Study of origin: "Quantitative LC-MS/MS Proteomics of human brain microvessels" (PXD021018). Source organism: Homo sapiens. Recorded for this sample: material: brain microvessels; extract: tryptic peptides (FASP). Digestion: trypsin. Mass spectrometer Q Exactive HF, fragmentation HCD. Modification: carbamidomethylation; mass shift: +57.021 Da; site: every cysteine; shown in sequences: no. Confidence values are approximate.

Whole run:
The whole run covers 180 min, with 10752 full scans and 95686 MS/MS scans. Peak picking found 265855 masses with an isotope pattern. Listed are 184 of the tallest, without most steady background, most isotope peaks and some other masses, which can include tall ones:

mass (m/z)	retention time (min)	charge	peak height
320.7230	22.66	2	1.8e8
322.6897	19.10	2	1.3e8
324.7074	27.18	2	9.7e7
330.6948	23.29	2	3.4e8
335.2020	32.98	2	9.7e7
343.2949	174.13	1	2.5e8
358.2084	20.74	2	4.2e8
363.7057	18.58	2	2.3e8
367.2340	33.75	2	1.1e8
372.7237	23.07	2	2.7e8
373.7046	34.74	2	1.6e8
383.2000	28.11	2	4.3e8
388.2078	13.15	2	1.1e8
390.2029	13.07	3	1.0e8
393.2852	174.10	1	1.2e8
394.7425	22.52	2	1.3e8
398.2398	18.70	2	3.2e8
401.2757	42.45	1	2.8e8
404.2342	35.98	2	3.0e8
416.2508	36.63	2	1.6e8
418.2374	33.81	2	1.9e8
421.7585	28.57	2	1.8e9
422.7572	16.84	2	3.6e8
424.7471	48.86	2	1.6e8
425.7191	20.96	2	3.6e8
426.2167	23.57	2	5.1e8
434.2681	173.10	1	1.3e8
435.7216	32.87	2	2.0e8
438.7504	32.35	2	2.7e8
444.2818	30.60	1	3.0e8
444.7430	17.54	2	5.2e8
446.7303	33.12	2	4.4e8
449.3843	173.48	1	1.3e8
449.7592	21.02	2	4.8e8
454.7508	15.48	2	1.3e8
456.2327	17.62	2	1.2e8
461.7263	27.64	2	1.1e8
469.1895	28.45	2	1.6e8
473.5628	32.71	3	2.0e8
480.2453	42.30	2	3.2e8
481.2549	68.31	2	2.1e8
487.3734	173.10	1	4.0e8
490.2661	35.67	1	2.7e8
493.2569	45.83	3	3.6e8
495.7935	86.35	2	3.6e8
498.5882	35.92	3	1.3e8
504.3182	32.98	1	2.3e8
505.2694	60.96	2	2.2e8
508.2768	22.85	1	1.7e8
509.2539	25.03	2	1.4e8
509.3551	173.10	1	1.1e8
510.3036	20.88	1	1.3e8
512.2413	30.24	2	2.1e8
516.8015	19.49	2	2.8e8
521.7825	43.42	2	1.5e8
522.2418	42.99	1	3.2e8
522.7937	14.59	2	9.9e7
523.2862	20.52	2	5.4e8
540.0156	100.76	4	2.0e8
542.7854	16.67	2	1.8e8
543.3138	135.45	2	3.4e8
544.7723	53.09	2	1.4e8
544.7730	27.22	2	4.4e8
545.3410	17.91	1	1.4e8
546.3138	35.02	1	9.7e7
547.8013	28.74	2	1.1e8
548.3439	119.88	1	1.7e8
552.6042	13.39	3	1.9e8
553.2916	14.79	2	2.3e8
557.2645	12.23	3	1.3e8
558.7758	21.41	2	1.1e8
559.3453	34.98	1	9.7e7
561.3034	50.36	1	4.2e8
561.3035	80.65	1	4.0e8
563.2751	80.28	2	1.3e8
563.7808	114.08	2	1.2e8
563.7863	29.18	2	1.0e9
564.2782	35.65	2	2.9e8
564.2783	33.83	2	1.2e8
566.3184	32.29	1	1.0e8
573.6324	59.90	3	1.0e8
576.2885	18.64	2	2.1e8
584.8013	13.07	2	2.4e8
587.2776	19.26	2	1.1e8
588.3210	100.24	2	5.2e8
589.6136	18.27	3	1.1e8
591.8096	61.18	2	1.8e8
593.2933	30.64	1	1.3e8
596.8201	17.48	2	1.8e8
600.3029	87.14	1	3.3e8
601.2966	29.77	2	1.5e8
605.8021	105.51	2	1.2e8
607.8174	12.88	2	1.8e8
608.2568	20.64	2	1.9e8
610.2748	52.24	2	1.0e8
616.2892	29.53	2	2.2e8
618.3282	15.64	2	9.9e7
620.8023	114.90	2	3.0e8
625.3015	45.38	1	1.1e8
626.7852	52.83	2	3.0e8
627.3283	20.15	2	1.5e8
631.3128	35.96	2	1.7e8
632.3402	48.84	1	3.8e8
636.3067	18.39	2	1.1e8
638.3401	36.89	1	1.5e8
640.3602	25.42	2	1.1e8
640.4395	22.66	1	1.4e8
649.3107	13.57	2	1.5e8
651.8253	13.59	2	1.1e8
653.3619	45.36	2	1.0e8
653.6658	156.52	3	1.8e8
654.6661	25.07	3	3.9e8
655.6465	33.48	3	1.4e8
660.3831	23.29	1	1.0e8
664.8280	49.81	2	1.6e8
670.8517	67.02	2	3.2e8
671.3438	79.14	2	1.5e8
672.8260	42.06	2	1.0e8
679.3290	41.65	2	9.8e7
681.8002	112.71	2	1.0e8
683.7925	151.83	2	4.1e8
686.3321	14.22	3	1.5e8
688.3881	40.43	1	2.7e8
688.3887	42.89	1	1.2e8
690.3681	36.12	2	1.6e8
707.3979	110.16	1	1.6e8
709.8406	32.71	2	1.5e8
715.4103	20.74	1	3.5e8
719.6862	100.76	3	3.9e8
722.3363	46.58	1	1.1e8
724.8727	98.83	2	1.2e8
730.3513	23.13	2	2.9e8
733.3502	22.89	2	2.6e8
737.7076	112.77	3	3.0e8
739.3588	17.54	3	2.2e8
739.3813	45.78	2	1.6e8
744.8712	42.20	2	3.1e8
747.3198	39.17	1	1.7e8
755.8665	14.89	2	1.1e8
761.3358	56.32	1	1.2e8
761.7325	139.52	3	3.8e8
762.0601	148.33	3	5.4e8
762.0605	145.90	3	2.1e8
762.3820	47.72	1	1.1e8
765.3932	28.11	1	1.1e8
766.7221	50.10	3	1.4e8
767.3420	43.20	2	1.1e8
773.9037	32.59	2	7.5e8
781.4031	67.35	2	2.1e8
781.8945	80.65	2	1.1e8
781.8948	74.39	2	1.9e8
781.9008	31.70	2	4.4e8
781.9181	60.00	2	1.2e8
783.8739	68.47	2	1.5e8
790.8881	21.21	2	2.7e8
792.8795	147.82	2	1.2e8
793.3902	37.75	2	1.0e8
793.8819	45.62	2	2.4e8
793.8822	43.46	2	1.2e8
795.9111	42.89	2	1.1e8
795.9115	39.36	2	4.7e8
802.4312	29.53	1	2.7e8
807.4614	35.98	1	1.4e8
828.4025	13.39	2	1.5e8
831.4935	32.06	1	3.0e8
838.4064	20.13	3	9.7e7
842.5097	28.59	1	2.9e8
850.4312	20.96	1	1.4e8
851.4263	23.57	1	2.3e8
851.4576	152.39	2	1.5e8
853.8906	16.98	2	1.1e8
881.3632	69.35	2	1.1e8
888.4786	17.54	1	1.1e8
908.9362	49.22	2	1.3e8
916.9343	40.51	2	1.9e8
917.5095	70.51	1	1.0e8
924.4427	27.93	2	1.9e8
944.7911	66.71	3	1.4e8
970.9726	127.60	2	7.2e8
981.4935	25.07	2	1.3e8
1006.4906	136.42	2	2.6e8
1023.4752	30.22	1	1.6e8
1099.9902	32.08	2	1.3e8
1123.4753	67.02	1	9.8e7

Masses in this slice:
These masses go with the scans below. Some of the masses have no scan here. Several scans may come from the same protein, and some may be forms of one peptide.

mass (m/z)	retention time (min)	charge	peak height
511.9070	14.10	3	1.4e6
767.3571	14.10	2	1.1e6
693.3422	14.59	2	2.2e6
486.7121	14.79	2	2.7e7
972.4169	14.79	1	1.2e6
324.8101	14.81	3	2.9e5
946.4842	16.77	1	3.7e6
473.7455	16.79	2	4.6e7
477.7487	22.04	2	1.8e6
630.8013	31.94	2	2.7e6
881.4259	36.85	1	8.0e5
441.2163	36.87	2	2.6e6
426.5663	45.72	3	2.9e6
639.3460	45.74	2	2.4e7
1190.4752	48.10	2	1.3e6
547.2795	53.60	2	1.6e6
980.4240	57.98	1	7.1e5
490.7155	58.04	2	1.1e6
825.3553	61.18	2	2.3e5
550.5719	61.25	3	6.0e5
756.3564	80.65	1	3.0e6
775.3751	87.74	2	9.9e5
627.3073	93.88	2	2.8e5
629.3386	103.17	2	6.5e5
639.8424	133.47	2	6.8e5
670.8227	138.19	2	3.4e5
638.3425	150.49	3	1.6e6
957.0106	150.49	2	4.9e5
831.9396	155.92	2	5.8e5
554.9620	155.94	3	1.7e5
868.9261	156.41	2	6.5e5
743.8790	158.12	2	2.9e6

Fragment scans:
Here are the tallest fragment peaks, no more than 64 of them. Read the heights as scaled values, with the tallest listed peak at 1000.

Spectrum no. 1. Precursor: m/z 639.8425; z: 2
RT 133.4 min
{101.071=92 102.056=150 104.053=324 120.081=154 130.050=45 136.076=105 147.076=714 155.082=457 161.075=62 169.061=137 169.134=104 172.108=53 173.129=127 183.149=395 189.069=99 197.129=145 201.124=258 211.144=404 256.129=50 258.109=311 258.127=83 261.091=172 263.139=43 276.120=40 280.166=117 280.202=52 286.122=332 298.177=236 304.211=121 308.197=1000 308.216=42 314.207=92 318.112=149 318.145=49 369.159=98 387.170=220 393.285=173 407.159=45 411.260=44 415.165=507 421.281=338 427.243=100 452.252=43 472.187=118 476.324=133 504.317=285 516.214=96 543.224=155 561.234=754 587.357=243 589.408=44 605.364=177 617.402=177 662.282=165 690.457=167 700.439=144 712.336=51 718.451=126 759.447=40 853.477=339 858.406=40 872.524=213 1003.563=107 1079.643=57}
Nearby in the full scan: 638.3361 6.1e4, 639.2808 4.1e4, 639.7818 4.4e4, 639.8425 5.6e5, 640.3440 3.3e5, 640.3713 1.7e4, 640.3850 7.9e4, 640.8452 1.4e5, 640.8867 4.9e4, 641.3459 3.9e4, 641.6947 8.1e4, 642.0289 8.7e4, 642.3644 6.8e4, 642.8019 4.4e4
Marked peaks: y2 +GA at 147.076, y3 +E at 276.120, y4 +M at 407.159, y6 +PG at 561.234, y7 +T at 662.282, y9 +PV at 858.406, b2 +LP at 211.144, b3 +P at 308.197, b4 +L at 421.281, b6 +PV at 617.402, b7 +T at 718.451, b9 +PG at 872.524, b10 +M at 1003.563, y3-H2O at 258.109, y6-H2O at 543.224, b7-H2O at 700.439, a2 at 183.149, a3 at 280.202, a4 at 393.285, a6 at 589.408, a7 at 690.457, internal PG at 155.082, internal GM-CO at 161.075, internal PV-CO at 169.134, internal VT-CO at 173.129, internal GM at 189.069, internal PV at 197.129, internal VT at 201.124, internal TPG at 256.129, internal ME at 261.091, internal PVT-H2O at 280.166, internal PGM at 286.122, internal PVT at 298.177, internal GME at 318.112, internal TPGM at 387.170, internal LPVT at 411.260, internal PGME at 415.165, internal PVTPG at 452.252, internal PGMEG at 472.187, internal PPLPV at 504.317, internal PPLPVT at 605.364, E immonium at 102.056, M immonium at 104.053
Proposed peptide: LPPLPVTPGMEGA
Match probability: 0.99

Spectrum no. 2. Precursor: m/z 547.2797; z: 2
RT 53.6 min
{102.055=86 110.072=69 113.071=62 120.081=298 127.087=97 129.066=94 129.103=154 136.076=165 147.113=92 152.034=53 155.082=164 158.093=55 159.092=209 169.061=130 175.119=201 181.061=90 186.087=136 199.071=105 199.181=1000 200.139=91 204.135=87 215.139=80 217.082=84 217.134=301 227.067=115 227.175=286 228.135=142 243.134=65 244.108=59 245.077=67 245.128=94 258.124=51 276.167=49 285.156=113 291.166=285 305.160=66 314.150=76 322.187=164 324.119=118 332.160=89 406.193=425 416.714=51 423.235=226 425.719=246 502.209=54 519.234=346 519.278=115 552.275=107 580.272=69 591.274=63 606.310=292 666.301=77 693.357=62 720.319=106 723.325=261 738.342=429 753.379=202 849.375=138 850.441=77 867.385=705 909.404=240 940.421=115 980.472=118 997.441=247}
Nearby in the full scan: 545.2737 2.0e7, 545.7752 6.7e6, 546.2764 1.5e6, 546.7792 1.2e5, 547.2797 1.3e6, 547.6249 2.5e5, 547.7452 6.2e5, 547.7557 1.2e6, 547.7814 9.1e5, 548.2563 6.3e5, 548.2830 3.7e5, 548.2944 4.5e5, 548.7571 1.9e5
Marked peaks: y2 +RF at 322.187, y3 +T at 423.235, y4 +E at 552.275, y6 +GE at 738.342, y7 +E at 867.385, y8 +L at 980.472, b2 +LL at 227.175, y2-NH3 at 305.160, y5-H2O++ at 332.160, y7-H2O at 849.375, a2 at 199.181, E immonium at 102.055, F immonium at 120.081
Proposed peptide: LLEGEETRF
Match probability: 0.99

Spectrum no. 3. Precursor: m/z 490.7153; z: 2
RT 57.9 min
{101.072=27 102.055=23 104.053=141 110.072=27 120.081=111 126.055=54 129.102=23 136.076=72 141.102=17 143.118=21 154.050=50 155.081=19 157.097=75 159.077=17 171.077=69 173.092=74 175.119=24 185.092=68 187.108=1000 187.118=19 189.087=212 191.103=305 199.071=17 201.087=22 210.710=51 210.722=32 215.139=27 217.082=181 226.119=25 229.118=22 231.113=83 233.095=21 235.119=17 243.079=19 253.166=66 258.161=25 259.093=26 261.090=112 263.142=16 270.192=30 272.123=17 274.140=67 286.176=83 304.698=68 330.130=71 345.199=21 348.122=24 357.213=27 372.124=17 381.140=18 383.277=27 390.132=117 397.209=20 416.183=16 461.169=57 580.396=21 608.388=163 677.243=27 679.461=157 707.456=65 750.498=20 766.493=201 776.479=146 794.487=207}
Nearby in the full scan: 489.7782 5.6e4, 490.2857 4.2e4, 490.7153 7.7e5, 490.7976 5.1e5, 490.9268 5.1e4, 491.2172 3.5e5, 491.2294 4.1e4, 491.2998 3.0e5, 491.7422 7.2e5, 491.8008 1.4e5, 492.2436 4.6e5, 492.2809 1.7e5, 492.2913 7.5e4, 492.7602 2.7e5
Marked peaks: y2 +TA at 191.103, b2 +SE at 217.082, b3 +M at 348.122, b6 +EEA at 677.243, y2-H2O at 173.092, y3-H2O at 286.176, y4-H2O at 357.213, b2-H2O at 199.071, a2 at 189.087, internal EEA at 330.130, internal EME-H2O at 372.124, internal EME at 390.132, internal MEEA at 461.169, E immonium at 102.055, M immonium at 104.053
Proposed peptide: SEMEEALTA
Match probability: 0.98

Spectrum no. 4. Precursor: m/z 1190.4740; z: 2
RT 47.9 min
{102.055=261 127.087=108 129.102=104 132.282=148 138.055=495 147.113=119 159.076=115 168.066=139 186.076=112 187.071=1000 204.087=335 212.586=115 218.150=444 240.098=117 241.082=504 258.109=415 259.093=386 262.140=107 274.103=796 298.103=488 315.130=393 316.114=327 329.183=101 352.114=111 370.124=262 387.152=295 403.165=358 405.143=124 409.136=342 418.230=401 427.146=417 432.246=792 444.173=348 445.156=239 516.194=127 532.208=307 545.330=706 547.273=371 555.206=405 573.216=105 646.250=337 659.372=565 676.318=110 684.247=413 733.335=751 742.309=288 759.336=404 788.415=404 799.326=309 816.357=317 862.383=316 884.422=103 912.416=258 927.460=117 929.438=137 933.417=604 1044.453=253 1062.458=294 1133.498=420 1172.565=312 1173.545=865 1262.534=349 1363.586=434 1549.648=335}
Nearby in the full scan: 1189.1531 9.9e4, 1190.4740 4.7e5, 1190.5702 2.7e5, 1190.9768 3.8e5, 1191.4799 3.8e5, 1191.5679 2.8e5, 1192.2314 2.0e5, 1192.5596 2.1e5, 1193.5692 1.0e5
Marked peaks: y1 +K at 147.113, y2 +A at 218.150, y4 +AE at 418.230, y5 +E at 547.273, y6 +E at 676.318, y7 +G at 733.335, y8 +E at 862.383, y9 +A at 933.417, y10 +E at 1062.458, y11 +A at 1133.498, y12 +E at 1262.534, y13 +T at 1363.586, y15 +GE at 1549.648, b2 +EE at 259.093, b3 +G at 316.114, b4 +E at 445.156, b5 +Q at 573.216, y1-H2O at 129.102, y3-H2O at 329.183, y10-H2O at 1044.453, b2-H2O at 241.082, b3-H2O at 298.103, b4-H2O at 427.146, b5-H2O at 555.206, b6-H2O at 684.247, a1 at 102.055, internal EG-CO at 159.076, internal EG at 187.071, internal EQ-H2O at 240.098, internal EQ at 258.109, internal GEQ at 315.130, internal EQE at 387.152, internal EGEQ at 444.173, internal EQEE at 516.194
Proposed peptide: EEGEQEEGETEAEAEGEEAEAK
Match probability: 0.99

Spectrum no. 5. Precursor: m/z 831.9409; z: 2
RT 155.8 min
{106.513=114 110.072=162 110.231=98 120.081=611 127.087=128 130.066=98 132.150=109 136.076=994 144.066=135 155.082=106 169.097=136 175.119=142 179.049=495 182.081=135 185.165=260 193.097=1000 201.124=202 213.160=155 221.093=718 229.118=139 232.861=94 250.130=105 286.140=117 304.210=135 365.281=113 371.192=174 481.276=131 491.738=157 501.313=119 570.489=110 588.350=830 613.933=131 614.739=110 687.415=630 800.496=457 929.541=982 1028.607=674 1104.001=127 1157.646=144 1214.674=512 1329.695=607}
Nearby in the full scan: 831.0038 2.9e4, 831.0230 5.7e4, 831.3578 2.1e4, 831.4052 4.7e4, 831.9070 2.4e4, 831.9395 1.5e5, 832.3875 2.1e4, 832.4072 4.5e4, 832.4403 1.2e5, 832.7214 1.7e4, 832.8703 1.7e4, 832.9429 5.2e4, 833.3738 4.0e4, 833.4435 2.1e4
Marked peaks: y1 +R at 175.119, y5 at 501.313, y6 +S at 588.350, y7 +V at 687.415, y8 +L at 800.496, y9 +E at 929.541, y10 +V at 1028.607, y11 +E at 1157.646, y12 +G at 1214.674, y13 +D at 1329.695, b2 +GY at 221.093, a2 at 193.097, internal LV-CO at 185.165, internal LD-CO at 201.124, internal LV at 213.160, internal LD at 229.118, internal LDG at 286.140, Y immonium at 136.076
Proposed peptide: GYLDGEVELVSGVVAR
Match probability: 0.99

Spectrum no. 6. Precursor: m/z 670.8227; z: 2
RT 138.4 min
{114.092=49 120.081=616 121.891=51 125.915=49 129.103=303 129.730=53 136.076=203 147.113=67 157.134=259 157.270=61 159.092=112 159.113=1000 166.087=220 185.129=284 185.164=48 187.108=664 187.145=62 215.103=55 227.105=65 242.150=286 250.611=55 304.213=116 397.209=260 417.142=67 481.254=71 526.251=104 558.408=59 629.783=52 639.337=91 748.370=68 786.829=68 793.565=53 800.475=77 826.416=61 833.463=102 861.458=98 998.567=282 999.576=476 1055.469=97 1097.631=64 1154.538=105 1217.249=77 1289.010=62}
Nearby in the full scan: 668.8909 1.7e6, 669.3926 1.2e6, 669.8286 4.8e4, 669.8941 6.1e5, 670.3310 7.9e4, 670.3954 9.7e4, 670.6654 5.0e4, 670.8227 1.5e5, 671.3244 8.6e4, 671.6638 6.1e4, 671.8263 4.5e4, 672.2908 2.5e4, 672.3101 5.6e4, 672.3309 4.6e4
Marked peaks: y1 +K at 147.113, y3 +SY at 397.209, y4 +E at 526.251, y5 +I at 639.337, y8 +DDW at 1055.469, y9 +V at 1154.538, b2 +SV at 187.108, y1-H2O at 129.103, a2 at 159.113, internal DDW at 417.142, Y immonium at 136.076, W immonium at 159.092
Proposed peptide: SVVDDWIESYK
Match probability: 0.99

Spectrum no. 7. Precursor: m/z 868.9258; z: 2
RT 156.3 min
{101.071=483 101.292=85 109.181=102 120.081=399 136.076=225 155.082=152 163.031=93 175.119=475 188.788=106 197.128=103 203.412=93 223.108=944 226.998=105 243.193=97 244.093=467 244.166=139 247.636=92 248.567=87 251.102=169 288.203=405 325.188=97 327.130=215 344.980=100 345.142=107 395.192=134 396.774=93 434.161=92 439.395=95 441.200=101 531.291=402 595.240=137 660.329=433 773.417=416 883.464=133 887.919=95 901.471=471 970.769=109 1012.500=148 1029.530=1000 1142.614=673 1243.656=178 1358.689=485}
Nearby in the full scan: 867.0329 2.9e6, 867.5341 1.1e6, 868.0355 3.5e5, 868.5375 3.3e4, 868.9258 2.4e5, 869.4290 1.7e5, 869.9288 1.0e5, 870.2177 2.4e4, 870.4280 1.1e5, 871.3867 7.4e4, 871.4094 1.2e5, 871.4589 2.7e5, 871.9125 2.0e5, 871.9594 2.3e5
Marked peaks: y1 +R at 175.119, y2 +L at 288.203, y4 +NE at 531.291, y5 +E at 660.329, y6 +L at 773.417, y7 +Q at 901.471, y8 +Q at 1029.530, y9 +I at 1142.614, y10 +T at 1243.656, y11 +D at 1358.689, b2 +SY at 251.102, b5 +QDT at 595.240, y7-H2O at 883.464, y8-NH3 at 1012.500, a2 at 223.108, internal QD at 244.093, internal QDT-H2O at 327.130, internal QDT at 345.142, Q immonium at 101.071, Y immonium at 136.076
Proposed peptide: SYQDTIQQLENELR
Match probability: 0.99

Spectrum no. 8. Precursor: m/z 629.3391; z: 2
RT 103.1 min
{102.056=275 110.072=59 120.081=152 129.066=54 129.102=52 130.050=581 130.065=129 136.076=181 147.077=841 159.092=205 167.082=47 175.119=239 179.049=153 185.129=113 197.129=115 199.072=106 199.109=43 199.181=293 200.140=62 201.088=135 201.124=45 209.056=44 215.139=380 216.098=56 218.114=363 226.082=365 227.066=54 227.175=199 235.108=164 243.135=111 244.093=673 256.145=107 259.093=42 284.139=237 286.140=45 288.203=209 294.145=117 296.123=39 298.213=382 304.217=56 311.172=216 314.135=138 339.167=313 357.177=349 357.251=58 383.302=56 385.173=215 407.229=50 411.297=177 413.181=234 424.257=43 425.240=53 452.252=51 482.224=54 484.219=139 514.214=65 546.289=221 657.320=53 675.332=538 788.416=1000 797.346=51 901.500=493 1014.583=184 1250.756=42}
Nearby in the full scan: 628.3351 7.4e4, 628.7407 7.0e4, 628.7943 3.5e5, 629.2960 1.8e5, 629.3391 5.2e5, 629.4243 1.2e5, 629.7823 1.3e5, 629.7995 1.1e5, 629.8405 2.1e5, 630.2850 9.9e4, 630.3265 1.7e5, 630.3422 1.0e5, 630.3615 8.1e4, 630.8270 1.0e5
Marked peaks: y1 +R at 175.119, y2 +L at 288.203, y4 +EE at 546.289, y5 +E at 675.332, y6 +L at 788.416, y7 +L at 901.500, y8 +L at 1014.583, b2 +EN at 244.093, b3 +L at 357.177, y5-H2O at 657.320, b2-H2O at 226.082, b2-NH3 at 227.066, b3-H2O at 339.167, b4-H2O at 452.252, a1 at 102.056, a2 at 216.098, internal LL-CO at 199.181, internal LE-CO at 215.139, internal LL at 227.175, internal LE at 243.135, internal EE at 259.093
Proposed peptide: ENLLLEEELR
Match probability: 0.99

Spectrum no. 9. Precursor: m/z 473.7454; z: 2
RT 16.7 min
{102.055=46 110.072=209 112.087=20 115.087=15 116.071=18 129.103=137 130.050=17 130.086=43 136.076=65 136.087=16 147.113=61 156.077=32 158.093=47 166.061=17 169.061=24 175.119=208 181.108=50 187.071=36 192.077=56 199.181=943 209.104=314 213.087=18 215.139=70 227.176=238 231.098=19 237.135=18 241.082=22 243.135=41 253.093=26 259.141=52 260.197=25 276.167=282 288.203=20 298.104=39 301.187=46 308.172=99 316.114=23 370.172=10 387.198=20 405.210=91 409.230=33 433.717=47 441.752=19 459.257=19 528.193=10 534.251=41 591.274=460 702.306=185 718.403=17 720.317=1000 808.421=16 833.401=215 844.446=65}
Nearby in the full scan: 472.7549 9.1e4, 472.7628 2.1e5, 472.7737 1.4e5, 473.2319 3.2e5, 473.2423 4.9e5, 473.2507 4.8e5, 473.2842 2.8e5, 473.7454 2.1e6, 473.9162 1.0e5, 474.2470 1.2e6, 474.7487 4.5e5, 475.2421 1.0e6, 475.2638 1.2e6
Compared with scan 2, the neutral mass is about 147.07 Da lighter. Recurring here: that scan's b2. Moved by the same mass: scan 2's y2 to 175.119 (y1 here), y3 to 276.167 (y2 here), y4 to 405.210 (y3 here), y6 to 591.274 (y5 here), y7 to 720.317 (y6 here).
Marked peaks: y1 +R at 175.119, y2 +T at 276.167, y3 +E at 405.210, y4 +E at 534.251, y5 +G at 591.274, y6 +E at 720.317, y7 +L at 833.401, b2 +LL at 227.176, y1-NH3 at 158.093, y2-NH3 at 259.141, y3-H2O at 387.198, y6-H2O at 702.306, a2 at 199.181, internal EG-H2O at 169.061, internal EG at 187.071, internal ET-H2O at 213.087, internal LE-CO at 215.139, internal ET at 231.098, internal LE at 243.135, internal EGE-H2O at 298.104, internal EGE at 316.114, E immonium at 102.055, R-NH3 immonium at 112.087
Proposed peptide: LLEGEETR
Match probability: 0.99

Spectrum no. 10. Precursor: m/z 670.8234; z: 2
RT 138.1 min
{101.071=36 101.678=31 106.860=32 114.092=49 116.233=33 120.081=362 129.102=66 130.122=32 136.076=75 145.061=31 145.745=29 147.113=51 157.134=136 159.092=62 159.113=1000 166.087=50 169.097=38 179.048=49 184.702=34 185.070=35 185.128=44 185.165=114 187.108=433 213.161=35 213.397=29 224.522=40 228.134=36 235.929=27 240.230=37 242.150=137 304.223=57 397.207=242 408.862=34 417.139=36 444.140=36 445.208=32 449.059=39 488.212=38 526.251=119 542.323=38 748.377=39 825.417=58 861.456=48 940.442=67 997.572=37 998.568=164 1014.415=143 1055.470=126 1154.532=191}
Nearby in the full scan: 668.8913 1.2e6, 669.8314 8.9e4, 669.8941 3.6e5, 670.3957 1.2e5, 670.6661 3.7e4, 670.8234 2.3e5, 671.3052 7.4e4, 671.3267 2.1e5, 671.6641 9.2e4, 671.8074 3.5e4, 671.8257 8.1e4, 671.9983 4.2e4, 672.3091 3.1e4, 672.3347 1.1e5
Same precursor as scan 6 and at about the same time. Recurring here: that scan's b2, y1, y3, y4, y8 and y9.
Marked peaks: y1 +K at 147.113, y3 +SY at 397.207, y4 +E at 526.251, y6 +WI at 825.417, y7 +D at 940.442, y8 +D at 1055.470, y9 +V at 1154.532, b2 +SV at 187.108, y1-H2O at 129.102, b2-H2O at 169.097, a2 at 159.113, internal DDW at 417.139, Y immonium at 136.076, W immonium at 159.092
Proposed peptide: SVVDDWIESYK
Match probability: 0.99

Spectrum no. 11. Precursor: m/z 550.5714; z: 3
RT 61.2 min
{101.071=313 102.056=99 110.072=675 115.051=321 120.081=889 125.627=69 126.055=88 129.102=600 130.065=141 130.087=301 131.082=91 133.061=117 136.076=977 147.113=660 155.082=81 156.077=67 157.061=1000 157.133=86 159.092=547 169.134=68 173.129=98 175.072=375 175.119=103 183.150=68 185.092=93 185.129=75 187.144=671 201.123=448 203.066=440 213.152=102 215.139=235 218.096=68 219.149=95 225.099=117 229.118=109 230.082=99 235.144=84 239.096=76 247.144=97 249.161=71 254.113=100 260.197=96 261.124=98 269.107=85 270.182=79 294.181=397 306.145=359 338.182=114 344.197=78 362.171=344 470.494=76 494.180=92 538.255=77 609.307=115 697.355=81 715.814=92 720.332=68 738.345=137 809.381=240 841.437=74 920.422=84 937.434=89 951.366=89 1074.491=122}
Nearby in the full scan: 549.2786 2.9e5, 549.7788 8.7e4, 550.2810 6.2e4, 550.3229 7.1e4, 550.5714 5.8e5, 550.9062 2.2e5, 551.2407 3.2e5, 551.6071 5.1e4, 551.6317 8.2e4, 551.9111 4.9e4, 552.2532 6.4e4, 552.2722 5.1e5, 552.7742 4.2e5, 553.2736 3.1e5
Marked peaks: y1 +K at 147.113, y2 +F at 294.181, y4 +EW at 609.307, y5 +E at 738.345, y6 +A at 809.381, y7 +Q at 937.434, y8 +H at 1074.491, b2 +SD at 203.066, y1-H2O at 129.102, y1-NH3 at 130.087, y5-H2O at 720.332, y7-NH3 at 920.422, y11-NH3++ at 715.814, a2 at 175.072, Q immonium at 101.071, E immonium at 102.056, H immonium at 110.072, F immonium at 120.081, W immonium at 159.092
Proposed peptide: SDQNMHQAEEWFK
Match probability: 0.99

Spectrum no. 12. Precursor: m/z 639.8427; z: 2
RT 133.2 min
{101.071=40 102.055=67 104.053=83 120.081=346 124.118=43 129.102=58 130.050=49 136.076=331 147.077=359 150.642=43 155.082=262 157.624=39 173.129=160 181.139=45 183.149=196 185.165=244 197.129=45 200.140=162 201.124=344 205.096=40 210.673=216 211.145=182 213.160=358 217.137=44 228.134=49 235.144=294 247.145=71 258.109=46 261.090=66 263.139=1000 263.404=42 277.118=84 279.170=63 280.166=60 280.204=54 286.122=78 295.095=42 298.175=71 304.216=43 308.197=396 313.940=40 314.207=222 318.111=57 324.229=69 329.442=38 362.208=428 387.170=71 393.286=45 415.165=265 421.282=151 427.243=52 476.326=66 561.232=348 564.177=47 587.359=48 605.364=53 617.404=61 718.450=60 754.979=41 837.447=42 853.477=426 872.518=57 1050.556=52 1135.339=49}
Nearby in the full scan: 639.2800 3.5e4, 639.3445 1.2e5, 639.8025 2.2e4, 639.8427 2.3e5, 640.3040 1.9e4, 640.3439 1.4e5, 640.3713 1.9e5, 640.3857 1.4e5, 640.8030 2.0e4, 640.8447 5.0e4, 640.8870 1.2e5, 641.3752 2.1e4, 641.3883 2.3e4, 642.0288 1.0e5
Same precursor as scan 1 and at about the same time. Shared peaks include scan 1's b2, b3, b4, b6, b7, b9, y2 and y6.
Marked peaks: y2 +GA at 147.077, y6 at 561.232, b2 +LP at 211.145, b3 +P at 308.197, b4 +L at 421.282, b6 +PV at 617.404, b7 +T at 718.450, b9 +PG at 872.518, y3-H2O at 258.109, a2 at 183.149, a3 at 280.204, a4 at 393.286, internal PVT-H2O at 280.166, internal PGM at 286.122, internal PVT at 298.175, internal GME at 318.111, internal TPGM at 387.170, internal PGME at 415.165, internal PPLPVT at 605.364, E immonium at 102.055, M immonium at 104.053
Proposed peptide: LPPLPVTPGMEGA
Match probability: 0.99

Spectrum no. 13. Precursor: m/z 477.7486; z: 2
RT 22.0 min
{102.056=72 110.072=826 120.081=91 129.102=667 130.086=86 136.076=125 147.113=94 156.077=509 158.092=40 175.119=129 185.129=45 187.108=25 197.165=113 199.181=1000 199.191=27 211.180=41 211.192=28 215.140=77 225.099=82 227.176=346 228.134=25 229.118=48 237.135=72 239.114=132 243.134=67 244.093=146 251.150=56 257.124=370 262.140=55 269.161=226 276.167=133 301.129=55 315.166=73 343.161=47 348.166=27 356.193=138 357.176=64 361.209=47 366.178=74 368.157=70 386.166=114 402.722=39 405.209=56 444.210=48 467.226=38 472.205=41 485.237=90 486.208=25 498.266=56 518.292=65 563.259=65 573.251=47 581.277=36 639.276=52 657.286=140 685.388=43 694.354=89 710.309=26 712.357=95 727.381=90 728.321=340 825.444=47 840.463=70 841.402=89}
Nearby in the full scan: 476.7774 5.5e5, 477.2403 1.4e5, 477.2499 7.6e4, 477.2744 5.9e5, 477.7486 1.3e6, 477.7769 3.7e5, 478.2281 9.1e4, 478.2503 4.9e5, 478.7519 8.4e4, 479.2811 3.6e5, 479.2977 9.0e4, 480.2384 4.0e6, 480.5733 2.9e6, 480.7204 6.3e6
Marked peaks: y1 +H at 156.077, y2 +T at 257.124, y3 +E at 386.166, y4 +V at 485.237, y6 +GD at 657.286, y7 +A at 728.321, y8 +L at 841.402, b2 +IL at 227.176, y2-H2O at 239.114, y3-H2O at 368.157, y4-H2O at 467.226, y6-H2O at 639.276, y7-H2O at 710.309, a2 at 199.181, internal LA at 185.129, internal VE at 229.118, internal AGD at 244.093, internal AGDV at 343.161, internal LAGD at 357.176, E immonium at 102.056, H immonium at 110.072
Proposed peptide: ILAGDVETH
Match probability: 0.99

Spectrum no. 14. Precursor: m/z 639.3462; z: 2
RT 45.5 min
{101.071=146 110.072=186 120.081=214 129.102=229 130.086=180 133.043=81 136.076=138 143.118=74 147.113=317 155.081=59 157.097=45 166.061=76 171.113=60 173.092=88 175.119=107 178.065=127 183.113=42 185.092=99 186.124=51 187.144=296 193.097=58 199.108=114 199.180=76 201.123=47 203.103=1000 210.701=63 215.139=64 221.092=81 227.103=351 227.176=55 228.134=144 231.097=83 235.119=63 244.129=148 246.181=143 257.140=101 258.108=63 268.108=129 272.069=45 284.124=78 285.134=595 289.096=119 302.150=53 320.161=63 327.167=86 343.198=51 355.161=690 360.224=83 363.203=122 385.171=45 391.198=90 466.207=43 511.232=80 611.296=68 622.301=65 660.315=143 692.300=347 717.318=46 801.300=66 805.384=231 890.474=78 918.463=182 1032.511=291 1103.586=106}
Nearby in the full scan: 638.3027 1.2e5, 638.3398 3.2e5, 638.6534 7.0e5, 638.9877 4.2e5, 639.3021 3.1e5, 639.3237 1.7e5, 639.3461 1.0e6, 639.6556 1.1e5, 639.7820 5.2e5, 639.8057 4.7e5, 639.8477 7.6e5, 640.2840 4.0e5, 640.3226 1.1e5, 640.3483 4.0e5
Marked peaks: y1 +K at 147.113, y2 +V at 246.181, y3 +N at 360.224, b5 at 692.300, b6 +L at 805.384, b7 +L at 918.463, b8 +N at 1032.511, y1-H2O at 129.102, y1-NH3 at 130.086, y3-NH3 at 343.198, a7 at 890.474, Q immonium at 101.071, Y immonium at 136.076
Proposed peptide: REYQDLLNVK
Match probability: 0.99

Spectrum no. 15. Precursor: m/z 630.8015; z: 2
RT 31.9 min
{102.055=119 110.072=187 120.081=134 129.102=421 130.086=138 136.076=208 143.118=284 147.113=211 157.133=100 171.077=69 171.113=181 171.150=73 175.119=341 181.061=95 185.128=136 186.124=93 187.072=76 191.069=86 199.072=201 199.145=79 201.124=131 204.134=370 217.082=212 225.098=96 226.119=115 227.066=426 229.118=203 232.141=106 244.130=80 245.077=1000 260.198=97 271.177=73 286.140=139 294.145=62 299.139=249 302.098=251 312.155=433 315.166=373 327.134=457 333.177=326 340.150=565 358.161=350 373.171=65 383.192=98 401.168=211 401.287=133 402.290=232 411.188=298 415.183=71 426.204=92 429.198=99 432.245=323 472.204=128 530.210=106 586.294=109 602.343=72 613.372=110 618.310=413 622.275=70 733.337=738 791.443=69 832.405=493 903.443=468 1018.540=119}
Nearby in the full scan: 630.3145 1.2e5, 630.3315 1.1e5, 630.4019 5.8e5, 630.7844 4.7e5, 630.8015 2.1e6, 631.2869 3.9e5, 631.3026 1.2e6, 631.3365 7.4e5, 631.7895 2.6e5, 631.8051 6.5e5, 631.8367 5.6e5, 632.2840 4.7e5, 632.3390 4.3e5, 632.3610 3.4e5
Marked peaks: y1 +K at 147.113, y2 +G at 204.134, y3 +E at 333.177, y4 +V at 432.245, y6 +GE at 618.310, y7 +N(+0.98) at 733.337, y8 +V at 832.405, y9 +A at 903.443, b2 +ED at 245.077, b3 +I at 358.161, b4 +A at 429.198, y1-H2O at 129.102, y1-NH3 at 130.086, y2-H2O at 186.124, y3-H2O at 315.166, b2-H2O at 227.066, b3-H2O at 340.150, b4-H2O at 411.188, a1 at 102.055, a2 at 217.082, internal AV-CO at 143.118, internal IA-CO at 157.133, internal AV at 171.113, internal IA at 185.128, internal GE at 187.072, internal DI-CO at 201.124, internal DI at 229.118, internal AVN(+0.98) at 286.140, internal N(+0.98)GE at 302.098, internal VN(+0.98)GE at 401.168, internal GEVE at 415.183
Proposed peptide: EDIAVN(+0.98)GEVEGK
Match probability: 0.99

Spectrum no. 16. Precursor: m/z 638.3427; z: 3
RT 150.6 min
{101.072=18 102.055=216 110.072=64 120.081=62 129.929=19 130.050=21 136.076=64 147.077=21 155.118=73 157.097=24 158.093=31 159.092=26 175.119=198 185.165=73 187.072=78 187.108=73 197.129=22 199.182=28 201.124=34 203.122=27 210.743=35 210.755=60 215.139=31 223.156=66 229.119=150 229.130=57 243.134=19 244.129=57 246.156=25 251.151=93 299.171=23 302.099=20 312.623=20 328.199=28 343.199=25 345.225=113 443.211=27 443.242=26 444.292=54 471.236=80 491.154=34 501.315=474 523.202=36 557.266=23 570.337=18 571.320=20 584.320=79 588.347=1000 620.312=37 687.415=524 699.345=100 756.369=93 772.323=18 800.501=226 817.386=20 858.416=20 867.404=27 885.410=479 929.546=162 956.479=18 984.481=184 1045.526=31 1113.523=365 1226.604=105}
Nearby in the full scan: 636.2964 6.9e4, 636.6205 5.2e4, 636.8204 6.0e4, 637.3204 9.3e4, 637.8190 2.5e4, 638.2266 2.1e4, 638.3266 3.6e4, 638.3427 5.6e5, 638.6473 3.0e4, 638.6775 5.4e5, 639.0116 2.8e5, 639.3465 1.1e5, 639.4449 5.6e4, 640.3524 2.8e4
Relative to scan 5, this peptide measures about 250.14 Da heavier. The peaks in common include scan 5's y1, y5, y6, y7, y8 and y9. Moved by the same mass: scan 5's b2 to 471.236 (b4 here).
Marked peaks: y1 +R at 175.119, y2 +A at 246.156, y3 +V at 345.225, y4 +V at 444.292, y5 +G at 501.315, y6 +S at 588.347, y7 +V at 687.415, y8 +L at 800.501, y9 +E at 929.546, b2 +HL at 251.151, b4 +GY at 471.236, b5 +L at 584.320, b6 +D at 699.345, b7 +G at 756.369, b8 +E at 885.410, b8++ at 443.211, b9 +V at 984.481, b10 +E at 1113.523, b10++ at 557.266, b11 +L at 1226.604, y1-NH3 at 158.093, y2-NH3 at 229.130, y3-NH3 at 328.199, y6-H2O at 570.337, y6-NH3 at 571.320, b8-H2O at 867.404, a2 at 223.156, a4 at 443.242, a9 at 956.479, internal GV at 157.097, internal GE at 187.072, internal VS at 187.108, internal LD-CO at 201.124, internal EL-CO at 215.139, internal LD at 229.119, internal EL at 243.134, internal VSG at 244.129, internal DGE at 302.099, internal VSGV at 343.199, E immonium at 102.055, H immonium at 110.072, Y immonium at 136.076
Proposed peptide: HLGYLDGEVELVSGVVAR
Match probability: 0.99

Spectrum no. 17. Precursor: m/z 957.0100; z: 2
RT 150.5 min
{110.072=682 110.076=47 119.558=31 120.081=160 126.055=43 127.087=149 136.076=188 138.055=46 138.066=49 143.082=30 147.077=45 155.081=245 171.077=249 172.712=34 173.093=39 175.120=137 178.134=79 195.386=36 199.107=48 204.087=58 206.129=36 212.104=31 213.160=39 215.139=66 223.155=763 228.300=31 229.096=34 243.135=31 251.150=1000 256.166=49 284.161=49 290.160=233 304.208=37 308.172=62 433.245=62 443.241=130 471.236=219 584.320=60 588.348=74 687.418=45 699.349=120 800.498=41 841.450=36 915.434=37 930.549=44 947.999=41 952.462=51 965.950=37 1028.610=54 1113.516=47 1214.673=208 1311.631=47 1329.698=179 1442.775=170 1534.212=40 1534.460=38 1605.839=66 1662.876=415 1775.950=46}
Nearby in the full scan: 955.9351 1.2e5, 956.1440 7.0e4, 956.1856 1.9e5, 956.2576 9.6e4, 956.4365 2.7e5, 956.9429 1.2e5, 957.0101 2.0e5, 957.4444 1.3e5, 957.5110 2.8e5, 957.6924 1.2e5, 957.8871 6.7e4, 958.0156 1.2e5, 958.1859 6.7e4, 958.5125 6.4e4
Same neutral mass as scan 16, in a different charge state and at about the same time. Shared peaks include scan 16's b4, b5, b6, b10, y1, y6, y7 and y8.
Marked peaks: y1 +R at 175.120, y6 at 588.348, y7 +V at 687.418, y8 +L at 800.498, y10 +VE at 1028.610, y12 +GE at 1214.673, y13 +D at 1329.698, y14 +L at 1442.775, y15 +Y at 1605.839, y16 +G at 1662.876, y17 +L at 1775.950, b2 +HL at 251.150, b3 +G at 308.172, b4 +Y at 471.236, b5 +L at 584.320, b6 +D at 699.349, b10 at 1113.516, b3-H2O at 290.160, a2 at 223.155, a4 at 443.241, parent-H2O++ at 947.999, internal LV at 213.160, internal EL-CO at 215.139, internal EL at 243.135, internal GVV at 256.166, H immonium at 110.072, Y immonium at 136.076
Proposed peptide: HLGYLDGEVELVSGVVAR
Match probability: 0.99

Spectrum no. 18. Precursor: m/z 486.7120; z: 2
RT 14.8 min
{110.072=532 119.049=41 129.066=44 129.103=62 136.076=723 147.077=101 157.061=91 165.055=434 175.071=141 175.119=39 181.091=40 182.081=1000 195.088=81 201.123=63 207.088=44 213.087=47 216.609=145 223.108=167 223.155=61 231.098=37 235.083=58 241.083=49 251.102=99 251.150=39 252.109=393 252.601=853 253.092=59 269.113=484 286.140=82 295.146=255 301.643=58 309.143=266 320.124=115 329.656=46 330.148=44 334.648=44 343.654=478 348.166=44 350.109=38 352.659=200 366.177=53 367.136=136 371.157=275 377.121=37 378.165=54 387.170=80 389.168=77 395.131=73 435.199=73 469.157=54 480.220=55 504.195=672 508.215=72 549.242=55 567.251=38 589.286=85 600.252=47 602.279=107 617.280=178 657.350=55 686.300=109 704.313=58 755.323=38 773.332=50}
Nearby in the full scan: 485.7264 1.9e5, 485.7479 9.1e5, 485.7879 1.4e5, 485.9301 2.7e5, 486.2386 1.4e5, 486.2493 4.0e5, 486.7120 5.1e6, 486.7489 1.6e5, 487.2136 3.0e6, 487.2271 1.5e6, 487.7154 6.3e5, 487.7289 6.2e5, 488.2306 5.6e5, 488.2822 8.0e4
Marked peaks: y1 +Y at 182.081, y2 +S at 269.113, b2 +HN at 252.109, b3 +H at 389.168, b4 +D at 504.195, b4++ at 252.601, b5 +L at 617.280, b5++ at 309.143, b6 +S at 704.313, b6++ at 352.659, y2-H2O at 251.102, b2-NH3 at 235.083, b3-H2O at 371.157, b5-NH3 at 600.252, b6-H2O at 686.300, b6-H2O++ at 343.654, b7-H2O at 773.332, b7-H2O++ at 387.170, a5 at 589.286, internal SS-CO at 147.077, internal SS-H2O at 157.061, internal SS at 175.071, internal LS at 201.123, internal HD at 253.092, internal HDL at 366.177, internal NHD at 367.136, internal NHDL at 480.220, H immonium at 110.072, Y immonium at 136.076
Proposed peptide: HNHDLSSY
Match probability: 0.99

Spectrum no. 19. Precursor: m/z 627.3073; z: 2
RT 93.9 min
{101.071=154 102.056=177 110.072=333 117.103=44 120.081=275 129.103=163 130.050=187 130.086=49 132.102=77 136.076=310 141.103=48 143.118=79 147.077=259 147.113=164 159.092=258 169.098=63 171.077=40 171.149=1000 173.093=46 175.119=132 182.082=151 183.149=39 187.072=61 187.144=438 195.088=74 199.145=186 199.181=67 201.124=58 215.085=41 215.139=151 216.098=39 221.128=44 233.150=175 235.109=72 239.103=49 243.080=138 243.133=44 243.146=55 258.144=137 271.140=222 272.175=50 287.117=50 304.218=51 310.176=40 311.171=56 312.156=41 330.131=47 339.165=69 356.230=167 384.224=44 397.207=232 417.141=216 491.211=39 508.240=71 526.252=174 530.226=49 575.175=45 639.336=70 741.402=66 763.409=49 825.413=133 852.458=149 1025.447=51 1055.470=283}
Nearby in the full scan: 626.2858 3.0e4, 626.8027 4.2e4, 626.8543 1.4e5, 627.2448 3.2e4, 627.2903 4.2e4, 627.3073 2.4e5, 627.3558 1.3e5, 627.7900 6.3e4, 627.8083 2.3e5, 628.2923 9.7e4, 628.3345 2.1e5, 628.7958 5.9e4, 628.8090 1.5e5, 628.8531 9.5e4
Compared with scan 6, this peptide measures about 87.03 Da lighter. Shared peaks include that scan's y1, y3, y4, y5 and y8.
Marked peaks: y1 +K at 147.113, y2 +Y at 310.176, y3 +S at 397.207, y4 +E at 526.252, y5 +I at 639.336, y6 +W at 825.413, y8 +DD at 1055.470, b2 +VV at 199.145, y1-H2O at 129.103, y1-NH3 at 130.086, y4-H2O at 508.240, a2 at 171.149, internal VDD at 330.131, internal DDW at 417.141, internal DDWI at 530.226, E immonium at 102.056, Y immonium at 136.076, W immonium at 159.092
Proposed peptide: VVDDWIESYK
Match probability: 0.99

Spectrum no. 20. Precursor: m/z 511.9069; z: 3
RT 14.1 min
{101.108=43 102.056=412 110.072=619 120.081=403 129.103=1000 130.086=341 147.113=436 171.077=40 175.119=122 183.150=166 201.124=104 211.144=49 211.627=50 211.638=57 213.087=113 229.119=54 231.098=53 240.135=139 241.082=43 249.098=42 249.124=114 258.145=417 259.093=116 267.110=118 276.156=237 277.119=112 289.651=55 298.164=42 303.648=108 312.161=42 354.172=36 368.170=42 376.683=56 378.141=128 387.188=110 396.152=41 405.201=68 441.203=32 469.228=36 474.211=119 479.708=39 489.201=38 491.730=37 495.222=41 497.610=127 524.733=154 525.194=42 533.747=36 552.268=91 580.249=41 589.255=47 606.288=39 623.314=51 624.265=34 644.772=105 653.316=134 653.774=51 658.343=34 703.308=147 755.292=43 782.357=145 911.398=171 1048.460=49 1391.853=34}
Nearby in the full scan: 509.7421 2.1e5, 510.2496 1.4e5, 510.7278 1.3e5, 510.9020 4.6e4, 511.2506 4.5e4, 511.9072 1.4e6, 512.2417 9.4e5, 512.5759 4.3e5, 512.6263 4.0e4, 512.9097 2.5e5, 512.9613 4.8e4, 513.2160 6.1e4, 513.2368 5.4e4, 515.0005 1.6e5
Marked peaks: y1 +K at 147.113, y2 +E at 276.156, y3 +E at 405.201, y4 +F at 552.268, y5 +T at 653.316, y6 +E at 782.357, y7 +E at 911.398, y8 +H at 1048.460, y8++ at 524.733, y9++ +E at 589.255, y10++ +E at 653.774, y11++ +V at 703.308, b5 at 623.314, b5++ at 312.161, b6++ +E at 376.683, b7++ +E at 441.203, b8++ +T at 491.730, y1-H2O at 129.103, y1-NH3 at 130.086, y2-H2O at 258.145, y3-H2O at 387.188, y9-H2O++ at 580.249, y10-H2O++ at 644.772, b2-NH3 at 211.144, b4-NH3 at 469.228, b5-NH3 at 606.288, b5-NH3++ at 303.648, b6-NH3++ at 368.170, a1 at 101.108, internal VE-CO at 201.124, internal ET-H2O at 213.087, internal VE at 229.119, internal ET at 231.098, internal EE-H2O at 241.082, internal EH-H2O at 249.098, internal TF at 249.124, internal EE at 259.093, internal EH at 267.110, internal FE at 277.119, internal EEH-H2O at 378.141, internal EEH at 396.152, internal VEEH at 495.222, internal EEHE at 525.194, E immonium at 102.056, H immonium at 110.072, F immonium at 120.081
Proposed peptide: KVEEHEETFEEK
Match probability: 0.99

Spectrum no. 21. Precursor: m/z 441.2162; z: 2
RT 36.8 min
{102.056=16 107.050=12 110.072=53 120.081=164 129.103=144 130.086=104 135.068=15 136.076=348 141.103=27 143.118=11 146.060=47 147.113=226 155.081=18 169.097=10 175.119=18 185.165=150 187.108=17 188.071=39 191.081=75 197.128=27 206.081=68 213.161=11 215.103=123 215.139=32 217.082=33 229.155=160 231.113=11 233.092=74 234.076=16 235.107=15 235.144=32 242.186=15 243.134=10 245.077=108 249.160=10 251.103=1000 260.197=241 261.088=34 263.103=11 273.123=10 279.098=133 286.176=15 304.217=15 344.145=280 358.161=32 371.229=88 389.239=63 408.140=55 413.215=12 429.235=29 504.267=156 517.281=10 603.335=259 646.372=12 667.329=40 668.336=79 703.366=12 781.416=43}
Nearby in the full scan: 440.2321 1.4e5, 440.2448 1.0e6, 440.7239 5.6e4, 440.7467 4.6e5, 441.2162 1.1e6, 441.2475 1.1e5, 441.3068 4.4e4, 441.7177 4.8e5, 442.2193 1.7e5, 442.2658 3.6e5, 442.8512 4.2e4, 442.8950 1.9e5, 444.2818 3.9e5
Marked peaks: y1 +K at 147.113, y2 +I at 260.197, y3 +E at 389.239, y4 +D at 504.267, y5 +V at 603.335, b2 +DY at 279.098, y1-H2O at 129.103, y1-NH3 at 130.086, y2-H2O at 242.186, y3-H2O at 371.229, b2-H2O at 261.088, a2 at 251.103, internal VD-CO at 187.108, internal VD at 215.103, internal EI-CO at 215.139, internal DE-CO at 217.082, internal EI at 243.134, internal DE at 245.077, internal VDE at 344.145, internal DEI at 358.161, E immonium at 102.056, Y immonium at 136.076
Proposed peptide: DYVDEIK
Match probability: 0.99

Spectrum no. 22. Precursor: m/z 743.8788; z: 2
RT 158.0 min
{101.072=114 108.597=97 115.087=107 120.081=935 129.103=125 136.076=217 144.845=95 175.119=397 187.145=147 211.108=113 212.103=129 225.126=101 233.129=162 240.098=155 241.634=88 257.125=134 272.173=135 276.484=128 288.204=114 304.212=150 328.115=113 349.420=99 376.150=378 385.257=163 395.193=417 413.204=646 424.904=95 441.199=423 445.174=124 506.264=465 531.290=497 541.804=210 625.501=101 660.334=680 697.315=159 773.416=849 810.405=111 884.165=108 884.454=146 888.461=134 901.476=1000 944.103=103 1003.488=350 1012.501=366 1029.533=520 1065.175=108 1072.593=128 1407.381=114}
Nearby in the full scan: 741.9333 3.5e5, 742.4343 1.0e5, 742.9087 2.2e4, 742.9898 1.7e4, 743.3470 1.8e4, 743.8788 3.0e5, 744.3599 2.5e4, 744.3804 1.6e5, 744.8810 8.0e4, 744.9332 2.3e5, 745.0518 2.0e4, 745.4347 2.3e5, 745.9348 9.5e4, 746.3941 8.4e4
Against scan 7, the neutral mass is about 250.09 Da lighter. Recurring here: that scan's y1, y2, y4, y5, y6, y7 and y8.
Marked peaks: y1 +R at 175.119, y2 +L at 288.204, y4 +NE at 531.290, y5 +E at 660.334, y6 +L at 773.416, y7 +Q at 901.476, y8 +Q at 1029.533, y7-NH3 at 884.454, y8-NH3 at 1012.501, y8-H2O++ at 506.264, b3-NH3 at 328.115, b4-NH3 at 441.199, b6-NH3 at 697.315, b7-NH3 at 810.405, a1 at 101.072, internal QQ at 257.125
Proposed peptide: QDTIQQLENELR
Match probability: 0.99

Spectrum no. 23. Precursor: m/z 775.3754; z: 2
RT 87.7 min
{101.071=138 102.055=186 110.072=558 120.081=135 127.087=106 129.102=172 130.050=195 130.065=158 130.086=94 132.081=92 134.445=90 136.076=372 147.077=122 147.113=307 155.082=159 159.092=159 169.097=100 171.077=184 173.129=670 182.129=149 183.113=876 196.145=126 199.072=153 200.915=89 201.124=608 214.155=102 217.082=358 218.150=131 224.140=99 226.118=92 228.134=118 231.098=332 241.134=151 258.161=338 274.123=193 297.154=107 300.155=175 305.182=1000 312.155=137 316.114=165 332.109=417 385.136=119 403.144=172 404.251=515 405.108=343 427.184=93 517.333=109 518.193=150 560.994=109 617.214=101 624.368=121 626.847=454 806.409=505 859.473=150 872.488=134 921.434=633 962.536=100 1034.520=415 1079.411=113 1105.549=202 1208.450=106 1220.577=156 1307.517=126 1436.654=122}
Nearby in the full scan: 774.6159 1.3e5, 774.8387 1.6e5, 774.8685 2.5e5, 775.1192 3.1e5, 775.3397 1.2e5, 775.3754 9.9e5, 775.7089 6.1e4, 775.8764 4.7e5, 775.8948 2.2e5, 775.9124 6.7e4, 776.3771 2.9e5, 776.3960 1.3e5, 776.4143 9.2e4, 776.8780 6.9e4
Marked peaks: y1 +K at 147.113, y2 +A at 218.150, y3 +S at 305.182, y4 +V at 404.251, y5 +I at 517.333, y7 +CE at 806.409, y8 +D at 921.434, y9 +L at 1034.520, y10 +A at 1105.549, y11 +D at 1220.577, y13 +SE at 1436.654, b2 +LS at 201.124, y1-H2O at 129.102, y1-NH3 at 130.086, b2-H2O at 183.113, b3-H2O at 312.155, b4-H2O at 427.184, a2 at 173.129, internal SE-H2O at 199.072, internal SE at 217.082, internal DAL at 300.155, internal EDA at 316.114, internal SED at 332.109, internal SEDA at 403.144, internal DCE at 405.108, internal LDCE at 518.193, E immonium at 102.055
Proposed peptide: LSEDALDCEIVSAK
Match probability: 0.99

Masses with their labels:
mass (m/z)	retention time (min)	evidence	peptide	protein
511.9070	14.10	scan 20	KVEEHEETFEEK	NEFM
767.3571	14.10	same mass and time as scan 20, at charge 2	KVEEHEETFEEK	NEFM
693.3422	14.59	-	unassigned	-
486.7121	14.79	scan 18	HNHDLSSY	NEFM
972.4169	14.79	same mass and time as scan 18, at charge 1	HNHDLSSY	NEFM
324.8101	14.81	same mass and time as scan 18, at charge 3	HNHDLSSY	NEFM
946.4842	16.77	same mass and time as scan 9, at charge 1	LLEGEETR	NEFM (or a close relative)
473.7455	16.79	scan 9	LLEGEETR	NEFM (or a close relative)
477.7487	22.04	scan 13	ILAGDVETH	CAP2
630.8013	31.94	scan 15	EDIAVN(+0.98)GEVEGK	NEFM
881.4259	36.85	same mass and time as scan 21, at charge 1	DYVDEIK	VAT1
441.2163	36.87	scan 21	DYVDEIK	VAT1
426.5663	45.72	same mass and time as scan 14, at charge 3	REYQDLLNVK	NEFM (or a close relative)
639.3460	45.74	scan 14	REYQDLLNVK	NEFM (or a close relative)
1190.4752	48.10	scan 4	EEGEQEEGETEAEAEGEEAEAK	NEFM
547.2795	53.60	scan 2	LLEGEETRF	NEFM (or a close relative)
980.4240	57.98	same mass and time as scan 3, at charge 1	SEMEEALTA	NEFM
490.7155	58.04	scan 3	SEMEEALTA	NEFM
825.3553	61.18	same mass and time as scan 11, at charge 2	SDQNMHQAEEWFK	NEFM
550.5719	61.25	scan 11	SDQNMHQAEEWFK	NEFM
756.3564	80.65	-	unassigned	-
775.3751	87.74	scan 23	LSEDALDCEIVSAK	CAP2
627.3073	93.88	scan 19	VVDDWIESYK	STAG1 (or a close relative)
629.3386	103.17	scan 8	ENLLLEEELR	SYNM
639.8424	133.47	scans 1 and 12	LPPLPVTPGMEGA	VAT1
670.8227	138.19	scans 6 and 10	SVVDDWIESYK	STAG1 (or a close relative)
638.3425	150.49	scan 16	HLGYLDGEVELVSGVVAR	VAT1
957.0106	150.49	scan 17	HLGYLDGEVELVSGVVAR	VAT1
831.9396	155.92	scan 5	GYLDGEVELVSGVVAR	VAT1
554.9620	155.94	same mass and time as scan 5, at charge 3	GYLDGEVELVSGVVAR	VAT1
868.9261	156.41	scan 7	SYQDTIQQLENELR	NEFM
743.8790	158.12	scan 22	QDTIQQLENELR	NEFM

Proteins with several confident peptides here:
- Scans 1, 5, 12, 16, 17 and 21: 4 peptides of Synaptic vesicle membrane protein VAT-1 homolog (VAT1, Q99536). These scans cover residues 103-115, 244-250 and 327-344 of its 393 residues.
- Scans 2, 3, 4, 7, 9, 11, 14, 15, 18, 20 and 22: 11 peptides of Neurofilament medium polypeptide (NEFM, P07197). These scans cover residues 281-293, 352-371, 382-391, 404-412, 467-475, 562-583, 798-809 and 882-893 of its 916 residues. 3 of the peptides could also come from a close relative.
- Scans 6, 10 and 19: 2 peptides of Cohesin subunit SA-1 (STAG1, Q8WVM7). These scans cover residues 100-110 of its 1258 residues. Each could also come from a close relative.
- Scans 13 and 23: 2 peptides of Adenylyl cyclase-associated protein 2 (CAP2, P40123). These scans cover residues 66-74 and 423-436 of its 477 residues.